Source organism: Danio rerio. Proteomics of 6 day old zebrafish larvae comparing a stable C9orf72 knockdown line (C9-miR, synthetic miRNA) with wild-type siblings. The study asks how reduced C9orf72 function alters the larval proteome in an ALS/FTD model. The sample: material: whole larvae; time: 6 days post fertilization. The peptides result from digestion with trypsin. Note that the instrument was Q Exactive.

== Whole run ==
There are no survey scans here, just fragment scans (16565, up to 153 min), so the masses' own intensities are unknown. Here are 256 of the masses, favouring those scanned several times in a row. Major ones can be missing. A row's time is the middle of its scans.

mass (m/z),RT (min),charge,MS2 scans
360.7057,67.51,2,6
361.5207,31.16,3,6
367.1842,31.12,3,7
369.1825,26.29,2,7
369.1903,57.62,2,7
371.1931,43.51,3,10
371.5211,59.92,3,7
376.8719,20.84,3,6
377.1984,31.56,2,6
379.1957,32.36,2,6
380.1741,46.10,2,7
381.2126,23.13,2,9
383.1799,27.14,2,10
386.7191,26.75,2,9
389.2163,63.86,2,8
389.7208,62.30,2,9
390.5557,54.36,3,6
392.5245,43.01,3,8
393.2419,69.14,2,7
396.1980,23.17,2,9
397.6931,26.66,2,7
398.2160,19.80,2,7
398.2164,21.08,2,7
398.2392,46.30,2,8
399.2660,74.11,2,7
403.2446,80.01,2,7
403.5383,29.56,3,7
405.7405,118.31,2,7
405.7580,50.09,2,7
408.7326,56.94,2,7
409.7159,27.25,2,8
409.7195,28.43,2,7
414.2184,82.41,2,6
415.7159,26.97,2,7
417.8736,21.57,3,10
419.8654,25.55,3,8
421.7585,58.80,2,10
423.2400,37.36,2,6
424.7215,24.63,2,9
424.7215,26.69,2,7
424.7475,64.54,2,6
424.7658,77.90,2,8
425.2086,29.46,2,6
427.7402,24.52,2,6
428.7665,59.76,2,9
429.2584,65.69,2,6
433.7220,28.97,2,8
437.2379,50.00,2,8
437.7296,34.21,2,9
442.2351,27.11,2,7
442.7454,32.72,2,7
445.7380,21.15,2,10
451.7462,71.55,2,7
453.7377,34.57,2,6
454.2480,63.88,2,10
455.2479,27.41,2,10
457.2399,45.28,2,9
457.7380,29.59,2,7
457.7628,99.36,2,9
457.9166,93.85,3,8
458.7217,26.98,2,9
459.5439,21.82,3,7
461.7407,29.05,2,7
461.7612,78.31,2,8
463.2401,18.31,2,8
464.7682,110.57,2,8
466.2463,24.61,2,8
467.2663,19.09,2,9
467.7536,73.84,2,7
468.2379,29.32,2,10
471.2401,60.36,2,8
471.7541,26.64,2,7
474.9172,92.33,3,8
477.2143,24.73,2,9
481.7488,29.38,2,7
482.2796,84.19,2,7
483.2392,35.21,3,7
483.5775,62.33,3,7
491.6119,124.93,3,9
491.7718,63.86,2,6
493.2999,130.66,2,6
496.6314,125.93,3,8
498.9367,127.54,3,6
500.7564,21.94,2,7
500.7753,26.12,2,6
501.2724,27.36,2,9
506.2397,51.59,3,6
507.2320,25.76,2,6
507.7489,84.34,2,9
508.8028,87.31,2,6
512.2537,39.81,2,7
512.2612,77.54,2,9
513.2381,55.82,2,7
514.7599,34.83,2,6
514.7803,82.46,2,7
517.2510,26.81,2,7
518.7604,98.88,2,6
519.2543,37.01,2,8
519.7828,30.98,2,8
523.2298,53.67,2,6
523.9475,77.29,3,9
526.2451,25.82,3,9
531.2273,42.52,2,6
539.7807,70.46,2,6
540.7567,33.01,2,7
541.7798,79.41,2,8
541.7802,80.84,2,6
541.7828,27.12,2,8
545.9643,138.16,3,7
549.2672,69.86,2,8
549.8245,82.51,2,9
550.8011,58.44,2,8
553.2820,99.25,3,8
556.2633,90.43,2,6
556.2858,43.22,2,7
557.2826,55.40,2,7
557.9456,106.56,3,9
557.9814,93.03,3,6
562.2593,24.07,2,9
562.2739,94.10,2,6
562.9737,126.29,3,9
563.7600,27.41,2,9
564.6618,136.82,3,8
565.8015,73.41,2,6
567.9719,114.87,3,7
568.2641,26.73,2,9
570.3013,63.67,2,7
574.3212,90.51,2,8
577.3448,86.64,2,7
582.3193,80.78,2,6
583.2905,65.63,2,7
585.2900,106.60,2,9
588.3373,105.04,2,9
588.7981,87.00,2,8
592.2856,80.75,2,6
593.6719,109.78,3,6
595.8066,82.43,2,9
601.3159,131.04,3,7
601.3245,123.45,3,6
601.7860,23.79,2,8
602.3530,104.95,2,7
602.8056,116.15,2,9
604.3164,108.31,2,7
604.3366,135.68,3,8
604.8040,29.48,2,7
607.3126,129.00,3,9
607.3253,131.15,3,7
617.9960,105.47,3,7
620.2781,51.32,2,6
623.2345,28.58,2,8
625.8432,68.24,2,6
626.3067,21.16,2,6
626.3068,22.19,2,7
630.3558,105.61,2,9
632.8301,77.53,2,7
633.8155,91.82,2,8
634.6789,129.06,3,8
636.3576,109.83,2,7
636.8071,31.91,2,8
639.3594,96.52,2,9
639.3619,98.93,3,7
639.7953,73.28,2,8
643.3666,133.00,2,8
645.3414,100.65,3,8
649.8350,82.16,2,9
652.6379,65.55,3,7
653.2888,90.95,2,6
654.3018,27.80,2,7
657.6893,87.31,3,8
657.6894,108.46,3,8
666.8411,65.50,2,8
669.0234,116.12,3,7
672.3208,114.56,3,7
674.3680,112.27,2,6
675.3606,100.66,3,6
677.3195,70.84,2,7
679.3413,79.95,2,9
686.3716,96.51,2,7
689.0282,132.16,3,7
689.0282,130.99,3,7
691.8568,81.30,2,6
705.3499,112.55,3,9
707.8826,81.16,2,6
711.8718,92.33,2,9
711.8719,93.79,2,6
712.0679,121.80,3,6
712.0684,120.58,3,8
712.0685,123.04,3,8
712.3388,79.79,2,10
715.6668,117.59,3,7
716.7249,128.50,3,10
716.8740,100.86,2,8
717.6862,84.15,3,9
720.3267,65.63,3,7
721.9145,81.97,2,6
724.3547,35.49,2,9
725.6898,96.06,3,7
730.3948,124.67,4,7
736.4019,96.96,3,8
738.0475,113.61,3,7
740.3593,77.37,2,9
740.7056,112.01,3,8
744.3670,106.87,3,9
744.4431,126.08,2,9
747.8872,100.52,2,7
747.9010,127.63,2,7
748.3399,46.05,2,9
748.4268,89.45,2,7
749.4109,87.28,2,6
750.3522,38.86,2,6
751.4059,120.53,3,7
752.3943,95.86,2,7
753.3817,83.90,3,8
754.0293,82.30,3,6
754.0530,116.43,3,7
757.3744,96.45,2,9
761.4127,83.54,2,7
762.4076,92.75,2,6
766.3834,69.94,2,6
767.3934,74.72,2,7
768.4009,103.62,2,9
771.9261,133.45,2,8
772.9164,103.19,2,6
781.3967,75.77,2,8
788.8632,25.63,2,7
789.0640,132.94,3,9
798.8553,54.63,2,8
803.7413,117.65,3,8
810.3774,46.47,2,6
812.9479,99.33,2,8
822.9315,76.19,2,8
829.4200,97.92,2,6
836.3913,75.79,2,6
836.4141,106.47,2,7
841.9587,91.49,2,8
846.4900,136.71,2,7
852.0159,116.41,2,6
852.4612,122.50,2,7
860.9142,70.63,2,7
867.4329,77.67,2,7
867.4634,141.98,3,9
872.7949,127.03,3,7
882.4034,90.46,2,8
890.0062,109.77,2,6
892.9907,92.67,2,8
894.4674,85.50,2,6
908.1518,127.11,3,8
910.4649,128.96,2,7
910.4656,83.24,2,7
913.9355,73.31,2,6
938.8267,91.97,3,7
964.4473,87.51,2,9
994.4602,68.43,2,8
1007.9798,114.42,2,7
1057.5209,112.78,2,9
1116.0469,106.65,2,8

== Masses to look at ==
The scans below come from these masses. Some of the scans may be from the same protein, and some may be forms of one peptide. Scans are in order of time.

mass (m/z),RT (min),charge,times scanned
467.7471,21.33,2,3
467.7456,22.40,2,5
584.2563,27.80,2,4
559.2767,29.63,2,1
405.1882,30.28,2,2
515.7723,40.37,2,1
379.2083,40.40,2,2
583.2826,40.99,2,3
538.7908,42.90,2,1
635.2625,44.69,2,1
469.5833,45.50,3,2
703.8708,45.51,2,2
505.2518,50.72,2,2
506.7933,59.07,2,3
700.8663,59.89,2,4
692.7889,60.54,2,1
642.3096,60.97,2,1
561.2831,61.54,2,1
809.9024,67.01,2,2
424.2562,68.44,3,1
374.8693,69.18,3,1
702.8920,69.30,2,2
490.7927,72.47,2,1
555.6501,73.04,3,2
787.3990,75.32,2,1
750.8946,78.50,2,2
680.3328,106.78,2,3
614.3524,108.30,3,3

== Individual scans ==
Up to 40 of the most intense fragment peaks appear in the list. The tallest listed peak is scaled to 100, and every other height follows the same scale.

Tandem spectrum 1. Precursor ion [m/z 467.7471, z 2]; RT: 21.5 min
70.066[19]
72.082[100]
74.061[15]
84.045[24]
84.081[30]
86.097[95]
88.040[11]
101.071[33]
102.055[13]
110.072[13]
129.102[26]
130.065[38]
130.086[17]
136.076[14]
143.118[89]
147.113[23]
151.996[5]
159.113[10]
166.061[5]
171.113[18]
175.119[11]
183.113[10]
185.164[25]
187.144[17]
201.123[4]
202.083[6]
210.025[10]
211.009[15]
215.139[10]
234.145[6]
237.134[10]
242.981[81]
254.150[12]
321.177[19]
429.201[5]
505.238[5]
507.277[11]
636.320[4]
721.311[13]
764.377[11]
Rank 1: AVQESVSSK, probability 0.99
Source protein: Titin isoform X1 (ttn.2, A0AC58GHF7)
Matched peaks:
72.082	immonium V
84.045	immonium E-H2O
84.081	immonium K-NH3
101.071	immonium Q
102.055	immonium E
129.102	y1-H2O
130.086	y1-NH3
143.118	a2
147.113	y1
171.113	b2
234.145	y2
321.177	y3
507.277	y5
636.320	y6
764.377	y7

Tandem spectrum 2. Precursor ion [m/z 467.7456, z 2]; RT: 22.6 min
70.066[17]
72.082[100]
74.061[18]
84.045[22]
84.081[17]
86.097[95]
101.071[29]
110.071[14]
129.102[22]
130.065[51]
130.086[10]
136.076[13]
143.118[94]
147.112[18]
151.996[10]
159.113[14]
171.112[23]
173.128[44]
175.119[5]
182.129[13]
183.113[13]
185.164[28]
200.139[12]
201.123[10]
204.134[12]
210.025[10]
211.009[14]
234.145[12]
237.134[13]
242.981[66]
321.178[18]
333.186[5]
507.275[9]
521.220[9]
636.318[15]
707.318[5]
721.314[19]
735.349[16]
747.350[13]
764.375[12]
The same precursor as scan 1. The peaks in common include that scan's b2, y1, y2, y3, y5, y6 and y7.
Rank 1: AVQESVSSK, probability 0.99
Source protein: Titin isoform X1 (ttn.2, A0AC58GHF7)
Matched peaks:
72.082	immonium V
84.045	immonium E-H2O
84.081	immonium K-NH3
101.071	immonium Q
129.102	y1-H2O
130.086	y1-NH3
143.118	a2
147.112	y1
171.112	b2
234.145	y2
321.178	y3
507.275	y5
636.318	y6
747.350	y7-NH3
764.375	y7

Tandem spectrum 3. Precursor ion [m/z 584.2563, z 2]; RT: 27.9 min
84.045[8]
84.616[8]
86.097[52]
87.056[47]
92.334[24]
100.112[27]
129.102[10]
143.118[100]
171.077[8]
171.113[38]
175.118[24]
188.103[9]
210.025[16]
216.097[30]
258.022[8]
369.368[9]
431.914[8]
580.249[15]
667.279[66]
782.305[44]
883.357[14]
Rank 1: GLNTDSGSTC[Carbamidomethyl]R, probability 0.99
Source protein: Xaa-Pro dipeptidase (pepd, Q7SXT5)
Matched peaks:
86.097	immonium L/I
87.056	immonium N
143.118	a2
171.113	b2
175.118	y1
188.103	int. NT-CO
216.097	int. NT
580.249	y5
667.279	y6
782.305	y7
883.357	y8

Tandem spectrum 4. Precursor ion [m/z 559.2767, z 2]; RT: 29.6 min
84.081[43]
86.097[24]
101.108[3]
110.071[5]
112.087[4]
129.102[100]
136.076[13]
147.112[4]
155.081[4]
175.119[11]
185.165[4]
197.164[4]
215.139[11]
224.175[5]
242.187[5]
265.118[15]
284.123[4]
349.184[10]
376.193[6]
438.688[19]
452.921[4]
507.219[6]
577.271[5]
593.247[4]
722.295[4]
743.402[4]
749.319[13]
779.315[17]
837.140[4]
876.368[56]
Rank 1: KLPGEEDSSR, probability 0.99
Source protein: Titin isoform X1 (ttn.2, A0AC58GHF7)
Matched peaks:
84.081	immonium K-NH3
86.097	immonium L/I
101.108	a1
112.087	immonium R-NH3
175.119	y1
224.175	b2-H2O
242.187	b2
284.123	int. PGE
349.184	y3
438.688	y8 2+
593.247	y5
722.295	y6
779.315	y7
876.368	y8

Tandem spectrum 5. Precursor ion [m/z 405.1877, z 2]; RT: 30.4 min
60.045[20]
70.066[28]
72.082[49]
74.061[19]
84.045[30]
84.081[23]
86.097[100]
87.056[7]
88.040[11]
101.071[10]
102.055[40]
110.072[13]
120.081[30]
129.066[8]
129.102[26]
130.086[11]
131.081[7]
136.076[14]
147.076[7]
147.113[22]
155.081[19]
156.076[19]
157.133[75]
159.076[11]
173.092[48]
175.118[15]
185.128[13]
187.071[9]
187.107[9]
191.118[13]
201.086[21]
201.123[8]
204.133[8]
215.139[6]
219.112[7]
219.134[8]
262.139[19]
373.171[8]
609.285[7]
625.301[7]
Rank 1: AEAFEDK, probability 0.30; or anything else, probability 0.70
Source protein: Titin isoform X1 (ttn.2, A0AC58GHF7), if the peptide is right
Matched peaks:
84.045	immonium E-H2O
84.081	immonium K-NH3
88.040	immonium D
102.055	immonium E
120.081	immonium F
129.102	y1-H2O
130.086	y1-NH3
147.113	y1
173.092	a2
201.086	b2
262.139	y2
373.171	y3-H2O
609.285	y5

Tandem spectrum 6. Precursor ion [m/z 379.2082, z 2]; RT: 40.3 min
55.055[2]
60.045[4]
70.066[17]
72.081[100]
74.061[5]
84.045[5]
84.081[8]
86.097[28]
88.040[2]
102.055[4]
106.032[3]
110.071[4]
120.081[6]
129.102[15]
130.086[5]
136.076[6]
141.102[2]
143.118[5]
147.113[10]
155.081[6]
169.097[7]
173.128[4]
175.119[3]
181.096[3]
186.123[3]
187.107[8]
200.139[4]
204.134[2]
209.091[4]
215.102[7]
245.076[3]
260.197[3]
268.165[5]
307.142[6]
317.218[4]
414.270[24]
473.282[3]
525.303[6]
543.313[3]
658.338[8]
Rank 1: VDEPGLK, probability 0.99
Source protein: a variant or close relative of Xaa-Pro dipeptidase (pepd, Q7SXT5)
Matched peaks:
70.066	immonium P
72.081	immonium V
84.045	immonium E-H2O
84.081	immonium K-NH3
86.097	immonium L/I
88.040	immonium D
102.055	immonium E
129.102	y1-H2O
130.086	y1-NH3
147.113	y1
155.081	int. PG
187.107	a2
215.102	b2
245.076	int. DE
260.197	y2
268.165	int. PGL
317.218	y3
414.270	y4
525.303	y5-H2O
543.313	y5
658.338	y6

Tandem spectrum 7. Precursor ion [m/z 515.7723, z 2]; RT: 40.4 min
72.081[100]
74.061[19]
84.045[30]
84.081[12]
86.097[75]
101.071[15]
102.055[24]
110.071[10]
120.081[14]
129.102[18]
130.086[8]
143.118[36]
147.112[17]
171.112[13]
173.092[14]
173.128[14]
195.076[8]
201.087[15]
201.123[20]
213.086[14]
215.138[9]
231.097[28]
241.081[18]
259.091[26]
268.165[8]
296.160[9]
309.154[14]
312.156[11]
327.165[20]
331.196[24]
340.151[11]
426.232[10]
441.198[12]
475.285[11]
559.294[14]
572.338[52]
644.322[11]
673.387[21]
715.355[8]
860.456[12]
Rank 1: EEVTPTQVK, probability 0.99
Source protein: Titin isoform X1 (ttn.2, A0AC58GHF7)
Matched peaks:
72.081	immonium V
74.061	immonium T
84.045	immonium E-H2O
84.081	immonium K-NH3
101.071	immonium Q
102.055	a1
129.102	y1-H2O
130.086	y1-NH3
147.112	y1
173.128	int. VT-CO
201.123	int. VT
231.097	a2
241.081	b2-H2O
259.091	b2
309.154	int. PTQ-H2O
327.165	int. PTQ
340.151	b3-H2O
426.232	int. PTQV
441.198	b4-H2O
475.285	y4
572.338	y5
673.387	y6

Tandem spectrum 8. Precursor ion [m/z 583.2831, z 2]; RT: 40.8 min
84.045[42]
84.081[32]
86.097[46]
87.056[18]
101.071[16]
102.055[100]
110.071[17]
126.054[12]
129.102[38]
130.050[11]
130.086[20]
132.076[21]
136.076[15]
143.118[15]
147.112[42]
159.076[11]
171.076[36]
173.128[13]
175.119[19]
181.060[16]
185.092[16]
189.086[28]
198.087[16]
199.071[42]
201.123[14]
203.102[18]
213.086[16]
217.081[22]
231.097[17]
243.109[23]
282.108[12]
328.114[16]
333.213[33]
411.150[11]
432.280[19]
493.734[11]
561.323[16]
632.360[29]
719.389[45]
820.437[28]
Rank 1: ESETSAEVSVK, probability 0.99
Source protein: Titin isoform X1 (ttn.2, A0AC58GHF7)
Matched peaks:
84.045	immonium E-H2O
84.081	immonium K-NH3
102.055	a1
129.102	y1-H2O
130.086	y1-NH3
147.112	y1
159.076	int. SA
189.086	a2
199.071	b2-H2O
203.102	int. ET-CO
213.086	int. ET-H2O
217.081	b2
231.097	int. ET
328.114	b3-H2O
333.213	y3
432.280	y4
561.323	y5
632.360	y6
719.389	y7
820.437	y8

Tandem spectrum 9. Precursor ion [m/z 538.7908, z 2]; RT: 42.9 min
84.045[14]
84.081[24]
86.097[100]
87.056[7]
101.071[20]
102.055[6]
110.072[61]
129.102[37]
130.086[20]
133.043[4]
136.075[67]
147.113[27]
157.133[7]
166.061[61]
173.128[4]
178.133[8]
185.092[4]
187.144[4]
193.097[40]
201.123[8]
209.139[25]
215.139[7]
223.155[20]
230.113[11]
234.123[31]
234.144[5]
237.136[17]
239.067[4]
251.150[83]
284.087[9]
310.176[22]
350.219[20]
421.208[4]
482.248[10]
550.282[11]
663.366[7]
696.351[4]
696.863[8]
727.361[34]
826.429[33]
Rank 1: IHVSTTQYK, probability 0.99
Source protein: Titin isoform X1 (ttn.2, A0AC58GHF7)
Matched peaks:
84.045	immonium Q-NH3
84.081	immonium K-NH3
86.097	immonium L/I
101.071	immonium Q
110.072	immonium H
129.102	y1-H2O
130.086	y1-NH3
136.075	immonium Y
147.113	y1
209.139	int. HV-CO
223.155	a2
230.113	int. TQ
237.136	int. HV
251.150	b2
310.176	y2
350.219	b3
421.208	y3-NH3
482.248	y8 2+
727.361	y6
826.429	y7

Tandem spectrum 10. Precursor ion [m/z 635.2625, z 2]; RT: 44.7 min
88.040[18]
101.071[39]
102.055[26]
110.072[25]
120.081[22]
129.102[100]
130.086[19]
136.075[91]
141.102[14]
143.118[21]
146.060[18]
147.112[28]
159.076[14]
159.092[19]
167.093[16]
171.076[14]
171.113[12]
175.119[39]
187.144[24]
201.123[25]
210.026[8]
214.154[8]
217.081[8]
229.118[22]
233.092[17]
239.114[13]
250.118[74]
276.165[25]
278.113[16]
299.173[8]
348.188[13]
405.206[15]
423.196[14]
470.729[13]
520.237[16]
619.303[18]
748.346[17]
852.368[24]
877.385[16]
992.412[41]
Rank 1: NYDEEVDETR, probability 0.99
Source protein: Titin isoform X1 (ttn.2, A0AC58GHF7)
Matched peaks:
88.040	immonium D
102.055	immonium E
136.075	immonium Y
175.119	y1
250.118	a2
276.165	y2
278.113	b2
405.206	y3
520.237	y4
619.303	y5
748.346	y6
877.385	y7
992.412	y8

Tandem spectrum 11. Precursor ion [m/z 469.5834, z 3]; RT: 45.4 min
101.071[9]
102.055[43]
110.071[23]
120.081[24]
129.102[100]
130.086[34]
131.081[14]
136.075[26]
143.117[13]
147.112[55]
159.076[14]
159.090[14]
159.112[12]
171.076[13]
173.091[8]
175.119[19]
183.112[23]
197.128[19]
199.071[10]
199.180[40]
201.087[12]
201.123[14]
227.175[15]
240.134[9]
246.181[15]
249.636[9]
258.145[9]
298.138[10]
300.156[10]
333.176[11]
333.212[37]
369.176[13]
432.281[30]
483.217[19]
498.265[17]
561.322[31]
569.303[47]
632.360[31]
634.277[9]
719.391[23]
Against scan 8, the neutral mass is about 241.18 Da heavier. The peaks in common include that scan's y1, y3, y4, y5, y6 and y7.
Rank 1: LKESETSAEVSVK, probability 0.99
Source protein: Titin isoform X1 (ttn.2, A0AC58GHF7)
Matched peaks:
102.055	immonium E
129.102	y1-H2O
130.086	y1-NH3
147.112	y1
246.181	y2
300.156	int. AEV
333.212	y3
432.281	y4
561.322	y5
632.360	y6
719.391	y7

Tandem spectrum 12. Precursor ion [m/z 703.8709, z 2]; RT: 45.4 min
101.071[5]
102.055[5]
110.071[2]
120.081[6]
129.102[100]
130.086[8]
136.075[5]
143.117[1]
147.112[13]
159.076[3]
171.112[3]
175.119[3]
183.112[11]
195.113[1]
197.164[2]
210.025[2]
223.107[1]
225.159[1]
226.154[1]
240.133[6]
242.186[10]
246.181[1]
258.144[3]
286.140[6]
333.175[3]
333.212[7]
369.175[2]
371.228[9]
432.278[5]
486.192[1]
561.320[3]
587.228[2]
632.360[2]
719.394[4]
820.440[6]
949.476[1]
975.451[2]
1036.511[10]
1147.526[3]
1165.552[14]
The same neutral mass as scan 11, in a different charge state and at about the same time. Recurring here: scan 11's y1, y2, y3, y4, y5, y6 and y7.
Rank 1: LKESETSAEVSVK, probability 0.99
Source protein: Titin isoform X1 (ttn.2, A0AC58GHF7)
Matched peaks:
102.055	immonium E
129.102	y1-H2O
130.086	y1-NH3
147.112	y1
225.159	b2-NH3
242.186	b2
246.181	y2
333.212	y3
371.228	b3
432.278	y4
561.320	y5
632.360	y6
719.394	y7
820.440	y8
949.476	y9
975.451	b9
1036.511	y10
1165.552	y11

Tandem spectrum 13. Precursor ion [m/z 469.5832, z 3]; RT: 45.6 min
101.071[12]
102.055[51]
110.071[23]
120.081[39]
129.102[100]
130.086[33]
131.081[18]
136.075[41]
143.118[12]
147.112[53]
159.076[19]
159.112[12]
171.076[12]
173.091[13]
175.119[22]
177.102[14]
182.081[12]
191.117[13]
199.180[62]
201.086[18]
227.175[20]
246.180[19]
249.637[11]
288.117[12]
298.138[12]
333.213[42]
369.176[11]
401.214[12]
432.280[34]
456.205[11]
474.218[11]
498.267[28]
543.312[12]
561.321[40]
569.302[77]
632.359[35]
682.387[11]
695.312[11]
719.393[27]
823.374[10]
The same neutral mass as scan 12, in a different charge state and at about the same time. The peaks in common include that scan's y1, y2, y3, y4, y5, y6 and y7.
Rank 1: LKESETSAEVSVK, probability 0.99
Source protein: Titin isoform X1 (ttn.2, A0AC58GHF7)
Matched peaks:
102.055	immonium E
129.102	y1-H2O
130.086	y1-NH3
147.112	y1
246.180	y2
288.117	int. SAE
333.213	y3
432.280	y4
474.218	int. KESE
543.312	y5-H2O
561.321	y5
632.359	y6
719.393	y7

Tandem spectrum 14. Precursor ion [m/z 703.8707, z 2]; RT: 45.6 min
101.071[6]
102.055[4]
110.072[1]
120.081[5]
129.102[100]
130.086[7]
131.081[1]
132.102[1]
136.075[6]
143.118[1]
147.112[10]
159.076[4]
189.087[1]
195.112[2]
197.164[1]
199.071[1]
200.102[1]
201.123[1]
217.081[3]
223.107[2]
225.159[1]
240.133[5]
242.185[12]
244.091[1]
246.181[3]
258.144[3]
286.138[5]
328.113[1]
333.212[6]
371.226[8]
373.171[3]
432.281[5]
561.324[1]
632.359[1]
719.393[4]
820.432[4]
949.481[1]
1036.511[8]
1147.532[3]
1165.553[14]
Same precursor as scan 12 and at about the same time. Recurring here: scan 12's y4, y5, y6, y7, y8, y9, y10 and y11.
Rank 1: LKESETSAEVSVK, probability 0.99
Source protein: Titin isoform X1 (ttn.2, A0AC58GHF7)
Matched peaks:
102.055	immonium E
129.102	y1-H2O
130.086	y1-NH3
147.112	y1
225.159	b2-NH3
242.185	b2
246.181	y2
333.212	y3
371.226	b3
432.281	y4
561.324	y5
632.359	y6
719.393	y7
820.432	y8
949.481	y9
1036.511	y10
1165.553	y11

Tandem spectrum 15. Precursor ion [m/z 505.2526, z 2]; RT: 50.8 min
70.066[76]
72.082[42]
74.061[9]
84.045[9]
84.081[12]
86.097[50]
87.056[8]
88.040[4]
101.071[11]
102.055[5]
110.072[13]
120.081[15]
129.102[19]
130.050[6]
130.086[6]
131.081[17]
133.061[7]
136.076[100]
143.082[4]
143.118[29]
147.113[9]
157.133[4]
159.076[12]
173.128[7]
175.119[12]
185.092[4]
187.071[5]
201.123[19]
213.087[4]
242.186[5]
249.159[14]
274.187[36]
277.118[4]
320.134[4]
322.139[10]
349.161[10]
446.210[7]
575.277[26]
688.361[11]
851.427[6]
Rank 1: SAYIGEDVR, probability 0.99
Source protein: Titin isoform X1 (ttn.2, A0AC58GHF7)
Matched peaks:
72.082	immonium V
84.045	immonium E-H2O
86.097	immonium L/I
88.040	immonium D
102.055	immonium E
131.081	a2
136.076	immonium Y
159.076	b2
175.119	y1
187.071	int. GE
274.187	y2
322.139	b3
575.277	y5
688.361	y6
851.427	y7

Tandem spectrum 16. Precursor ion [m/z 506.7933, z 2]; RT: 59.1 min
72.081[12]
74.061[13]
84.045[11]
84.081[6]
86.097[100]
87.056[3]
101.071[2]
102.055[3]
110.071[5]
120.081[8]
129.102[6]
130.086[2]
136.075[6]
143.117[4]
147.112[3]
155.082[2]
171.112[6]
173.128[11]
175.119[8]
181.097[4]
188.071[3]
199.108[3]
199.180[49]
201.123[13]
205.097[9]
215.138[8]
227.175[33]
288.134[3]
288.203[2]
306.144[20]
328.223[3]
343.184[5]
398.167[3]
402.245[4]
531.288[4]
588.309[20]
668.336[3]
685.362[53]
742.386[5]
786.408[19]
Rank 1: LLTPGENIR, probability 0.99
Source protein: Titin isoform X1 (ttn.2, A0AC58GHF7)
Matched peaks:
74.061	immonium T
84.045	immonium E-H2O
86.097	immonium L/I
87.056	immonium N
102.055	immonium E
155.082	int. PG
171.112	int. TP-CO
175.119	y1
181.097	int. TP-H2O
199.108	int. TP
199.180	a2
215.138	int. LT
227.175	b2
288.203	y2
328.223	b3
343.184	y6 2+
398.167	int. PGEN
402.245	y3
531.288	y4
588.309	y5
668.336	y6-NH3
685.362	y6
786.408	y7

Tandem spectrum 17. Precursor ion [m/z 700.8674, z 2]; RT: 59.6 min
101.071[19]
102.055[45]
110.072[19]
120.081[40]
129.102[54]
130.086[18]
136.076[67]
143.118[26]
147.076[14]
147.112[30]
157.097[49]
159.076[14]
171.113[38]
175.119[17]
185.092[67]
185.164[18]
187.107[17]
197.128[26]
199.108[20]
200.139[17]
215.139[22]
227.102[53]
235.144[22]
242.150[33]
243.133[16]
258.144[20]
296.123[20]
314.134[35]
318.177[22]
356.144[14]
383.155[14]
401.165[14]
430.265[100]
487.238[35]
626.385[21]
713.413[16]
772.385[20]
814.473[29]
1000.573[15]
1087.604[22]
Rank 1: SPESSVTSPVPSVK, probability 0.99
Source protein: Titin isoform X1 (ttn.2, A0AC58GHF7)
Matched peaks:
102.055	immonium E
129.102	y1-H2O
130.086	y1-NH3
147.112	y1
157.097	a2
185.092	b2
296.123	b3-H2O
314.134	b3
383.155	b4-H2O
401.165	b4
430.265	y4
626.385	y6
713.413	y7
814.473	y8
1000.573	y10
1087.604	y11

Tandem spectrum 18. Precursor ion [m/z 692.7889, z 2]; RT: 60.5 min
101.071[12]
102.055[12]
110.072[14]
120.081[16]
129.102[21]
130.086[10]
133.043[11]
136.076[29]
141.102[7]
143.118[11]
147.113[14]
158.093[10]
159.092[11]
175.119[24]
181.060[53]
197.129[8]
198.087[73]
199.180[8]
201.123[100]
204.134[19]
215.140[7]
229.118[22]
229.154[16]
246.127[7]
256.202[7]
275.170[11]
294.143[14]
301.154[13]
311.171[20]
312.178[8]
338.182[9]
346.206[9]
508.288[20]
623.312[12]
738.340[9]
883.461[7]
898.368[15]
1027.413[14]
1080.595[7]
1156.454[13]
Rank 1: DIEEC[Carbamidomethyl]DDGLYR, probability 0.99
Source protein: Titin isoform X1 (ttn.2, A0AC58GHF7)
Matched peaks:
102.055	immonium E
133.043	immonium C(cam)
136.076	immonium Y
158.093	y1-NH3
175.119	y1
201.123	a2
229.118	b2
338.182	y2
508.288	y4
623.312	y5
738.340	y6
898.368	y7
1027.413	y8
1156.454	y9

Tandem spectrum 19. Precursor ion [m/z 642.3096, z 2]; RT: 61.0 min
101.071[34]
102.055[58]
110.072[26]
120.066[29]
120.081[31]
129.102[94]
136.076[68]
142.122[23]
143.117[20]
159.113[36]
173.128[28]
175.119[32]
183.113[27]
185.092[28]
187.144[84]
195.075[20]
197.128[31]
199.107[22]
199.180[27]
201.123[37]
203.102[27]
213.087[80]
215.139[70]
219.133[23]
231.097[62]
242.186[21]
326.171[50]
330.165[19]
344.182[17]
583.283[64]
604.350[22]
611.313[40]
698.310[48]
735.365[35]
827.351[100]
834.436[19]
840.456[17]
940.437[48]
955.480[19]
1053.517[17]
Rank 1: ETLIEDSGTYR, probability 0.99
Source protein: Titin isoform X1 (ttn.2, A0AC58GHF7)
Matched peaks:
102.055	a1
136.076	immonium Y
175.119	y1
187.144	int. TL-CO
197.128	int. TL-H2O
203.102	a2
213.087	b2-H2O
215.139	int. TL
231.097	b2
326.171	b3-H2O
344.182	b3
583.283	y5
698.310	y6
827.351	y7
940.437	y8
1053.517	y9

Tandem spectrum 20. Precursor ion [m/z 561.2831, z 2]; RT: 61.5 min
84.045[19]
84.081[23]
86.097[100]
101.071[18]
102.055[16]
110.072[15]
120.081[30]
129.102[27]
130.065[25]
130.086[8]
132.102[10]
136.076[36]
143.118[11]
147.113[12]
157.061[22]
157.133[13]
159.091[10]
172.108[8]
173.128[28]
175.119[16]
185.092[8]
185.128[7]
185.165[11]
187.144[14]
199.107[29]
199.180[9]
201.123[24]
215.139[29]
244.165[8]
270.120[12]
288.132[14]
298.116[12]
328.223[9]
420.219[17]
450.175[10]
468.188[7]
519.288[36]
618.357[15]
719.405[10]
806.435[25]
Rank 1: EWSTVVSSAR, probability 0.99
Source protein: Titin isoform X1 (ttn.2, A0AC58GHF7)
Matched peaks:
84.045	immonium E-H2O
102.055	a1
159.091	immonium W
175.119	y1
288.132	a2
298.116	b2-H2O
420.219	y4
519.288	y5
618.357	y6
719.405	y7
806.435	y8

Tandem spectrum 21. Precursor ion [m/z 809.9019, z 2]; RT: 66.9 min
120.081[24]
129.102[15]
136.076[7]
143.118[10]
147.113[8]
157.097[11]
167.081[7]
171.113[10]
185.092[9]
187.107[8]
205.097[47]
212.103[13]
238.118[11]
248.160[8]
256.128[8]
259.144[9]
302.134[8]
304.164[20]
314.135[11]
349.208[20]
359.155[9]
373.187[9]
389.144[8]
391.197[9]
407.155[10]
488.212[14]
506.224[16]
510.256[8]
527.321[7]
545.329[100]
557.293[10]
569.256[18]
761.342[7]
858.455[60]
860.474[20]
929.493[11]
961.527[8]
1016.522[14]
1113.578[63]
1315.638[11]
Rank 1: FGVSDPSAPTDPVTTK, probability 0.99
Source protein: Titin isoform X1 (ttn.2, A0AC58GHF7)
Matched peaks:
120.081	immonium F
129.102	y1-H2O
147.113	y1
157.097	int. GV
167.081	int. PS-H2O
185.092	int. PS
187.107	int. VS
205.097	b2
238.118	int. PSA-H2O
248.160	y2
256.128	int. PSA
302.134	int. VSD
304.164	b3
314.135	int. PTD
349.208	y3
359.155	int. GVSD
373.187	b4-H2O
391.197	b4
488.212	b5-H2O
506.224	b5
510.256	int. PTDPV
527.321	y5-H2O
545.329	y5
557.293	y11 2+
569.256	int. PSAPTD
761.342	b8
858.455	y8
929.493	y9
1016.522	y10
1113.578	y11
1315.638	y13

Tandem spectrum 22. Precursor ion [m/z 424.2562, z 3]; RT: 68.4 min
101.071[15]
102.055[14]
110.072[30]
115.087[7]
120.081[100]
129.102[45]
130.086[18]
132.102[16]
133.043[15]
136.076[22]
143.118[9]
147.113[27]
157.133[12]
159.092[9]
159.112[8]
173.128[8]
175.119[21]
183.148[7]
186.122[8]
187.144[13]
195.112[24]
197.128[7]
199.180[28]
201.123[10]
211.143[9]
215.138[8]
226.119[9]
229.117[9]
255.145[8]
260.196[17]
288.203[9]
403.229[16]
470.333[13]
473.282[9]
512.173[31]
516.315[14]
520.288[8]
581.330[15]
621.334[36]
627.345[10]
Rank 1: C[Carbamidomethyl]TLAINKPILK, probability 0.90
Source protein: Titin isoform X1 (ttn.2, A0AC58GHF7)
Matched peaks:
129.102	y1-H2O
130.086	y1-NH3
133.043	a1
147.113	y1
187.144	y3 2+
260.196	y2
470.333	y4

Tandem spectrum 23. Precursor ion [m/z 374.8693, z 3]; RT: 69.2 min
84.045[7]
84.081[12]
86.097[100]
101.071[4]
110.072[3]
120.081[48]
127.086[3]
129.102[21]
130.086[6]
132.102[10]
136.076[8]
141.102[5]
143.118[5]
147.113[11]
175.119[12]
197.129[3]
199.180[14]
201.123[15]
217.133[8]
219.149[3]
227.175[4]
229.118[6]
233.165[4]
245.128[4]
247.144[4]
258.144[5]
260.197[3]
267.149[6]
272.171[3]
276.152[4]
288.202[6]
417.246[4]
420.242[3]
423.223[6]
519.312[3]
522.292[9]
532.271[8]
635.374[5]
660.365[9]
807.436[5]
Rank 1: APFFKDELR, probability 0.99
Source protein: Titin isoform X1 (ttn.2, A0AC58GHF7)
Matched peaks:
84.045	immonium E-H2O
84.081	immonium K-NH3
86.097	immonium L/I
120.081	immonium F
141.102	a2
175.119	y1
217.133	int. PF-CO
245.128	int. PF
288.202	y2
417.246	y3
532.271	y4
660.365	y5
807.436	y6

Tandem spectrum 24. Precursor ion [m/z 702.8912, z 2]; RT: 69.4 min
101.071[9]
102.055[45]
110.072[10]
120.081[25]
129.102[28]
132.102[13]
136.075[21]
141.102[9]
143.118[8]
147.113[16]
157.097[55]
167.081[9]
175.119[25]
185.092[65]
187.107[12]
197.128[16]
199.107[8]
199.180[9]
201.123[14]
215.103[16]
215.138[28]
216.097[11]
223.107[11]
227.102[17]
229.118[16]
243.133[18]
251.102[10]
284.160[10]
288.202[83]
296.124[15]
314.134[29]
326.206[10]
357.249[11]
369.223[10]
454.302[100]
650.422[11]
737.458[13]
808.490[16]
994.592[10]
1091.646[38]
Rank 1: SPEPSVASPVPPIK, probability 0.99
Source protein: Titin isoform X1 (ttn.2, A0AC58GHF7)
Matched peaks:
102.055	immonium E
129.102	y1-H2O
147.113	y1
157.097	a2
167.081	b2-H2O
185.092	b2
187.107	int. SV
197.128	int. PV
199.107	int. PE-CO
227.102	int. PE
284.160	int. PSV
296.124	b3-H2O
314.134	b3
357.249	y3
454.302	y4
650.422	y6
737.458	y7
808.490	y8
994.592	y10
1091.646	y11

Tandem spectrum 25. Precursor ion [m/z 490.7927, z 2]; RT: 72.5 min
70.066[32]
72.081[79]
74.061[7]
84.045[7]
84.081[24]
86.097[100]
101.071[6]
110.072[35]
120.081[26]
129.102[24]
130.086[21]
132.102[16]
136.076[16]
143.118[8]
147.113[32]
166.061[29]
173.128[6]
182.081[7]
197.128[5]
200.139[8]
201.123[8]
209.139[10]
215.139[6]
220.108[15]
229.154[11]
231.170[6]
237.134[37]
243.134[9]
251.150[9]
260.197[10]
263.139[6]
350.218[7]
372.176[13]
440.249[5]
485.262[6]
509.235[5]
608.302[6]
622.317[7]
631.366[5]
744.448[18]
Rank 1: VHLEELLK, probability 0.99
Source protein: Xaa-Pro dipeptidase (pepd, Q7SXT5)
Matched peaks:
72.081	immonium V
84.045	immonium E-H2O
84.081	immonium K-NH3
86.097	immonium L/I
110.072	immonium H
129.102	y1-H2O
130.086	y1-NH3
147.113	y1
209.139	a2
215.139	int. LE-CO
237.134	b2
243.134	int. LE
251.150	int. HL
260.197	y2
350.218	b3
372.176	int. LEE
485.262	int. LEEL
509.235	int. HLEE
608.302	b5
631.366	y5
744.448	y6

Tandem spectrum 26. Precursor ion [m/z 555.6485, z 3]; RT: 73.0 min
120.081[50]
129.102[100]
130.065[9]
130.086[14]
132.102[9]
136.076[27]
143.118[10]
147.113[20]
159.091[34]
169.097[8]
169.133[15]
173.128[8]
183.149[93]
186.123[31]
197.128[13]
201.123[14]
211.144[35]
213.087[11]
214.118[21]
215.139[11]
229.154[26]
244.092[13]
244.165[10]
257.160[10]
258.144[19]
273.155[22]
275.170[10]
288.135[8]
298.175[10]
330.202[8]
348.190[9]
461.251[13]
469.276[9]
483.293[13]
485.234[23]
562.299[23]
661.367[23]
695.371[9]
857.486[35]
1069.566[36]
Rank 1: IPISGKPDPVVTWQK, probability 0.99
Source protein: Titin isoform X1 (ttn.2, A0AC58GHF7)
Matched peaks:
129.102	y1-H2O
130.086	y1-NH3
147.113	y1
159.091	immonium W
169.133	int. PV-CO
173.128	int. IS-CO
183.149	a2
186.123	int. GK
197.128	int. PV
201.123	int. IS
211.144	b2
213.087	int. PD
257.160	y2-H2O
258.144	y2-NH3
273.155	int. SGK
275.170	y2
288.135	int. TW
298.175	int. PIS
461.251	y3
483.293	int. PISGK
562.299	y4
661.367	y5
857.486	y7
1069.566	y9

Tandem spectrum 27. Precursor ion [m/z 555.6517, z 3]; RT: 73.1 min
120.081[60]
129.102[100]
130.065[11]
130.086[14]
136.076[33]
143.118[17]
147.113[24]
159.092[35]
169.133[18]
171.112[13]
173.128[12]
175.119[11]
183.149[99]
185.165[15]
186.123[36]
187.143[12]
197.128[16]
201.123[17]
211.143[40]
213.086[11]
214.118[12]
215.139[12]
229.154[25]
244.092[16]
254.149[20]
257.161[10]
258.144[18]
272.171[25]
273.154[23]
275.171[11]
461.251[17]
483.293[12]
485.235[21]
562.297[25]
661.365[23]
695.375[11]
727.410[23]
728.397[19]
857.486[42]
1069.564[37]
The same precursor as scan 26 and at about the same time. The peaks in common include scan 26's b2, y1, y2, y3, y4, y5, y7 and y9.
Rank 1: IPISGKPDPVVTWQK, probability 0.99
Source protein: Titin isoform X1 (ttn.2, A0AC58GHF7)
Matched peaks:
129.102	y1-H2O
130.086	y1-NH3
147.113	y1
159.092	immonium W
183.149	a2
211.143	b2
257.161	y2-H2O
258.144	y2-NH3
273.154	int. SGK
275.171	y2
461.251	y3
483.293	int. PISGK
562.297	y4
661.365	y5
857.486	y7
1069.564	y9

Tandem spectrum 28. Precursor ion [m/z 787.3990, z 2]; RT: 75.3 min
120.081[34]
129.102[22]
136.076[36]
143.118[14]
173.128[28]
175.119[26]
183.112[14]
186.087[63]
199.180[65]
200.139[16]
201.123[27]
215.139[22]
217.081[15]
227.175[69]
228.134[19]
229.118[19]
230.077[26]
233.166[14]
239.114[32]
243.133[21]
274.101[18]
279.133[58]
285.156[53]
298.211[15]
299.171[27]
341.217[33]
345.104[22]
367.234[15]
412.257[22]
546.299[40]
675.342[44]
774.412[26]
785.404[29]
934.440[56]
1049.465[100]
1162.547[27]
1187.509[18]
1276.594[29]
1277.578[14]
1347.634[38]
Rank 1: LLANIDC[Carbamidomethyl]VEGQSVR, probability 0.90
Source protein: Titin isoform X1 (ttn.2, A0AC58GHF7)
Matched peaks:
175.119	y1
186.087	int. AN
199.180	a2
200.139	int. NI-CO
201.123	int. ID-CO
227.175	b2
228.134	int. NI
229.118	int. ID
298.211	b3
299.171	int. LAN
412.257	b4
546.299	y5
675.342	y6
774.412	y7
934.440	y8
1049.465	y9
1162.547	y10
1276.594	y11
1347.634	y12

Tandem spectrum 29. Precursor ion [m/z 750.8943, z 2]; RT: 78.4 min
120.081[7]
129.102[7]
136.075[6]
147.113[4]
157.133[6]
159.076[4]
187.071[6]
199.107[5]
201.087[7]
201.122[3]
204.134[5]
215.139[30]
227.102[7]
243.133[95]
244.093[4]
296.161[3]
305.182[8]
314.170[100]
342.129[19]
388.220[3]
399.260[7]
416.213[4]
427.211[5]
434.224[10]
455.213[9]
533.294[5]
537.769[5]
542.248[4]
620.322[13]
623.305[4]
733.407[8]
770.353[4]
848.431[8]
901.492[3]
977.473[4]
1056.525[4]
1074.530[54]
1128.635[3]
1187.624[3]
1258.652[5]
Rank 1: IEALPEDISVETGK, probability 0.99
Source protein: Titin isoform X1 (ttn.2, A0AC58GHF7)
Matched peaks:
129.102	y1-H2O
147.113	y1
159.076	int. TG
199.107	int. PE-CO
201.087	int. EA
201.122	int. IS
204.134	y2
215.139	a2
227.102	int. PE
243.133	b2
296.161	b3-H2O
305.182	y3
314.170	b3
342.129	int. PED
416.213	y4-H2O
434.224	y4
455.213	int. LPED
533.294	y5
537.769	y10 2+
542.248	int. PEDIS
620.322	y6
733.407	y7
848.431	y8
977.473	y9
1056.525	y10-H2O
1074.530	y10
1187.624	y11
1258.652	y12

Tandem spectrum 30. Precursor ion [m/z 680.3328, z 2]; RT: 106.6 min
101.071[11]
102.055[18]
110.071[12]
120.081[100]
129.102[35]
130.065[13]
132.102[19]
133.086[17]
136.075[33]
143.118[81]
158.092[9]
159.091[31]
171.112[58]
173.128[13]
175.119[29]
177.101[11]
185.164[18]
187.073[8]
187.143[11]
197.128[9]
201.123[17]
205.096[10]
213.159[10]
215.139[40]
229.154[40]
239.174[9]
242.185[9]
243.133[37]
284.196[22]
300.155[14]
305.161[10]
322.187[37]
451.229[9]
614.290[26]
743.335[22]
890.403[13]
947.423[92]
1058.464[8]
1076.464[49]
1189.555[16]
Rank 1: GLLEGFEYEFR, probability 0.99
Source protein: Titin isoform X1 (ttn.2, A0AC58GHF7)
Matched peaks:
102.055	immonium E
120.081	immonium F
136.075	immonium Y
143.118	a2
158.092	y1-NH3
171.112	b2
175.119	y1
177.101	int. GF-CO
187.073	int. EG
205.096	int. GF
215.139	int. LE-CO
243.133	int. LE
284.196	b3
300.155	int. LEG
305.161	y2-NH3
322.187	y2
451.229	y3
614.290	y4
743.335	y5
890.403	y6
947.423	y7
1058.464	y8-H2O
1076.464	y8
1189.555	y9

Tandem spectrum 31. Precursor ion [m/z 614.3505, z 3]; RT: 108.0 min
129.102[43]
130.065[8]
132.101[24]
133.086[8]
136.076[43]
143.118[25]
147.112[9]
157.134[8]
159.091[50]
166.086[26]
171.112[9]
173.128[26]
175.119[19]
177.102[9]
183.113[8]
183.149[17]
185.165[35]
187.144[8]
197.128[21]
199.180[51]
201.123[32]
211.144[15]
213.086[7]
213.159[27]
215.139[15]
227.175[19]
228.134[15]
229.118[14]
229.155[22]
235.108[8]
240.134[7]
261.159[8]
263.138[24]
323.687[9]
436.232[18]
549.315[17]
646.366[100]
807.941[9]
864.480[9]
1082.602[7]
Rank 1: ILQRPPEFTLPLFNR, probability 0.99
Source protein: Titin isoform X1 (ttn.2, A0AC58GHF7)
Matched peaks:
175.119	y1
199.180	a2
227.175	b2
323.687	y5 2+
436.232	y3
549.315	y4
646.366	y5
807.941	y13 2+
864.480	y14 2+
1082.602	b9

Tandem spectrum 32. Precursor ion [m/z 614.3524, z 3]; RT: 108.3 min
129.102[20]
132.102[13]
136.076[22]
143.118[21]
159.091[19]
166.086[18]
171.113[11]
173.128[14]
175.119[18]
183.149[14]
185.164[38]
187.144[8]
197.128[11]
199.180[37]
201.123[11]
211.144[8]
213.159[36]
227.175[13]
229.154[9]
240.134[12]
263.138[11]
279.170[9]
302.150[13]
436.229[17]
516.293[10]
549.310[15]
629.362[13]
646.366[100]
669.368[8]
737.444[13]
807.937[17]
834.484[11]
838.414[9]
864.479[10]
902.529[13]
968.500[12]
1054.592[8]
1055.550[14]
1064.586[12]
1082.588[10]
The same precursor as scan 31 and at about the same time. Shared peaks include scan 31's b2, b9, y1, y3, y4, y5, y13 2+ and y14 2+.
Rank 1: ILQRPPEFTLPLFNR, probability 0.99
Source protein: Titin isoform X1 (ttn.2, A0AC58GHF7)
Matched peaks:
175.119	y1
199.180	a2
227.175	b2
436.229	y3
549.310	y4
646.366	y5
807.937	y13 2+
834.484	b7
864.479	y14 2+
1064.586	b9-H2O
1082.588	b9

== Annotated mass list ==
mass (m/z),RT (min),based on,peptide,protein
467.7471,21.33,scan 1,AVQESVSSK,ttn.2
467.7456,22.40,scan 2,AVQESVSSK,ttn.2
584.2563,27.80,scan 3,GLNTDSGSTC[Carbamidomethyl]R,pepd
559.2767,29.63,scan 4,KLPGEEDSSR,ttn.2
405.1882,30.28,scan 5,AEAFEDK (only a guess),"ttn.2, if the peptide is right"
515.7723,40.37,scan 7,EEVTPTQVK,ttn.2
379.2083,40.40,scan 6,VDEPGLK,a variant or close relative of pepd
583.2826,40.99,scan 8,ESETSAEVSVK,ttn.2
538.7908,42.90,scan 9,IHVSTTQYK,ttn.2
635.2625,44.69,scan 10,NYDEEVDETR,ttn.2
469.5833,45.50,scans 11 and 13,LKESETSAEVSVK,ttn.2
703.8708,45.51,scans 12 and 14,LKESETSAEVSVK,ttn.2
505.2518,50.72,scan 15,SAYIGEDVR,ttn.2
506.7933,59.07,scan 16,LLTPGENIR,ttn.2
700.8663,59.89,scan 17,SPESSVTSPVPSVK,ttn.2
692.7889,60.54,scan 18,DIEEC[Carbamidomethyl]DDGLYR,ttn.2
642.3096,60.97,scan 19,ETLIEDSGTYR,ttn.2
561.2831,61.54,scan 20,EWSTVVSSAR,ttn.2
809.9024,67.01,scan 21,FGVSDPSAPTDPVTTK,ttn.2
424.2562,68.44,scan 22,C[Carbamidomethyl]TLAINKPILK,ttn.2
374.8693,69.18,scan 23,APFFKDELR,ttn.2
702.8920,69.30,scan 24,SPEPSVASPVPPIK,ttn.2
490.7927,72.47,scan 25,VHLEELLK,pepd
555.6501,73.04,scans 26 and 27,IPISGKPDPVVTWQK,ttn.2
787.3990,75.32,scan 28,LLANIDC[Carbamidomethyl]VEGQSVR,ttn.2
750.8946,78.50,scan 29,IEALPEDISVETGK,ttn.2
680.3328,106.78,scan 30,GLLEGFEYEFR,ttn.2
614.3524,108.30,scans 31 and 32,ILQRPPEFTLPLFNR,ttn.2

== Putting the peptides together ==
- Scans 1, 2, 4, 7, 8, 9, 10, 11, 12, 13, 14, 15, 16, 17, 18, 19, 20, 21, 22, 23, 24, 26, 27, 28, 29, 30, 31 and 32: 22 peptides of Titin isoform X1 (ttn.2, A0AC58GHF7). These scans cover residues 29584-29594, 29623-29631, 29745-29759, 29895-29910, 29918-29927, 30092-30100, 30228-30237, 30325-30335, 30380-30403, 30492-30505, 30549-30559, 31180-31192, 31246-31254, 31285-31332, 31620-31628, 31727-31740 and 31764-31773 of its 31820 residues. Scan 5 may belong here too.
- Scans 3, 6 and 25: 3 peptides of Xaa-Pro dipeptidase (pepd, Q7SXT5) or of its close relatives.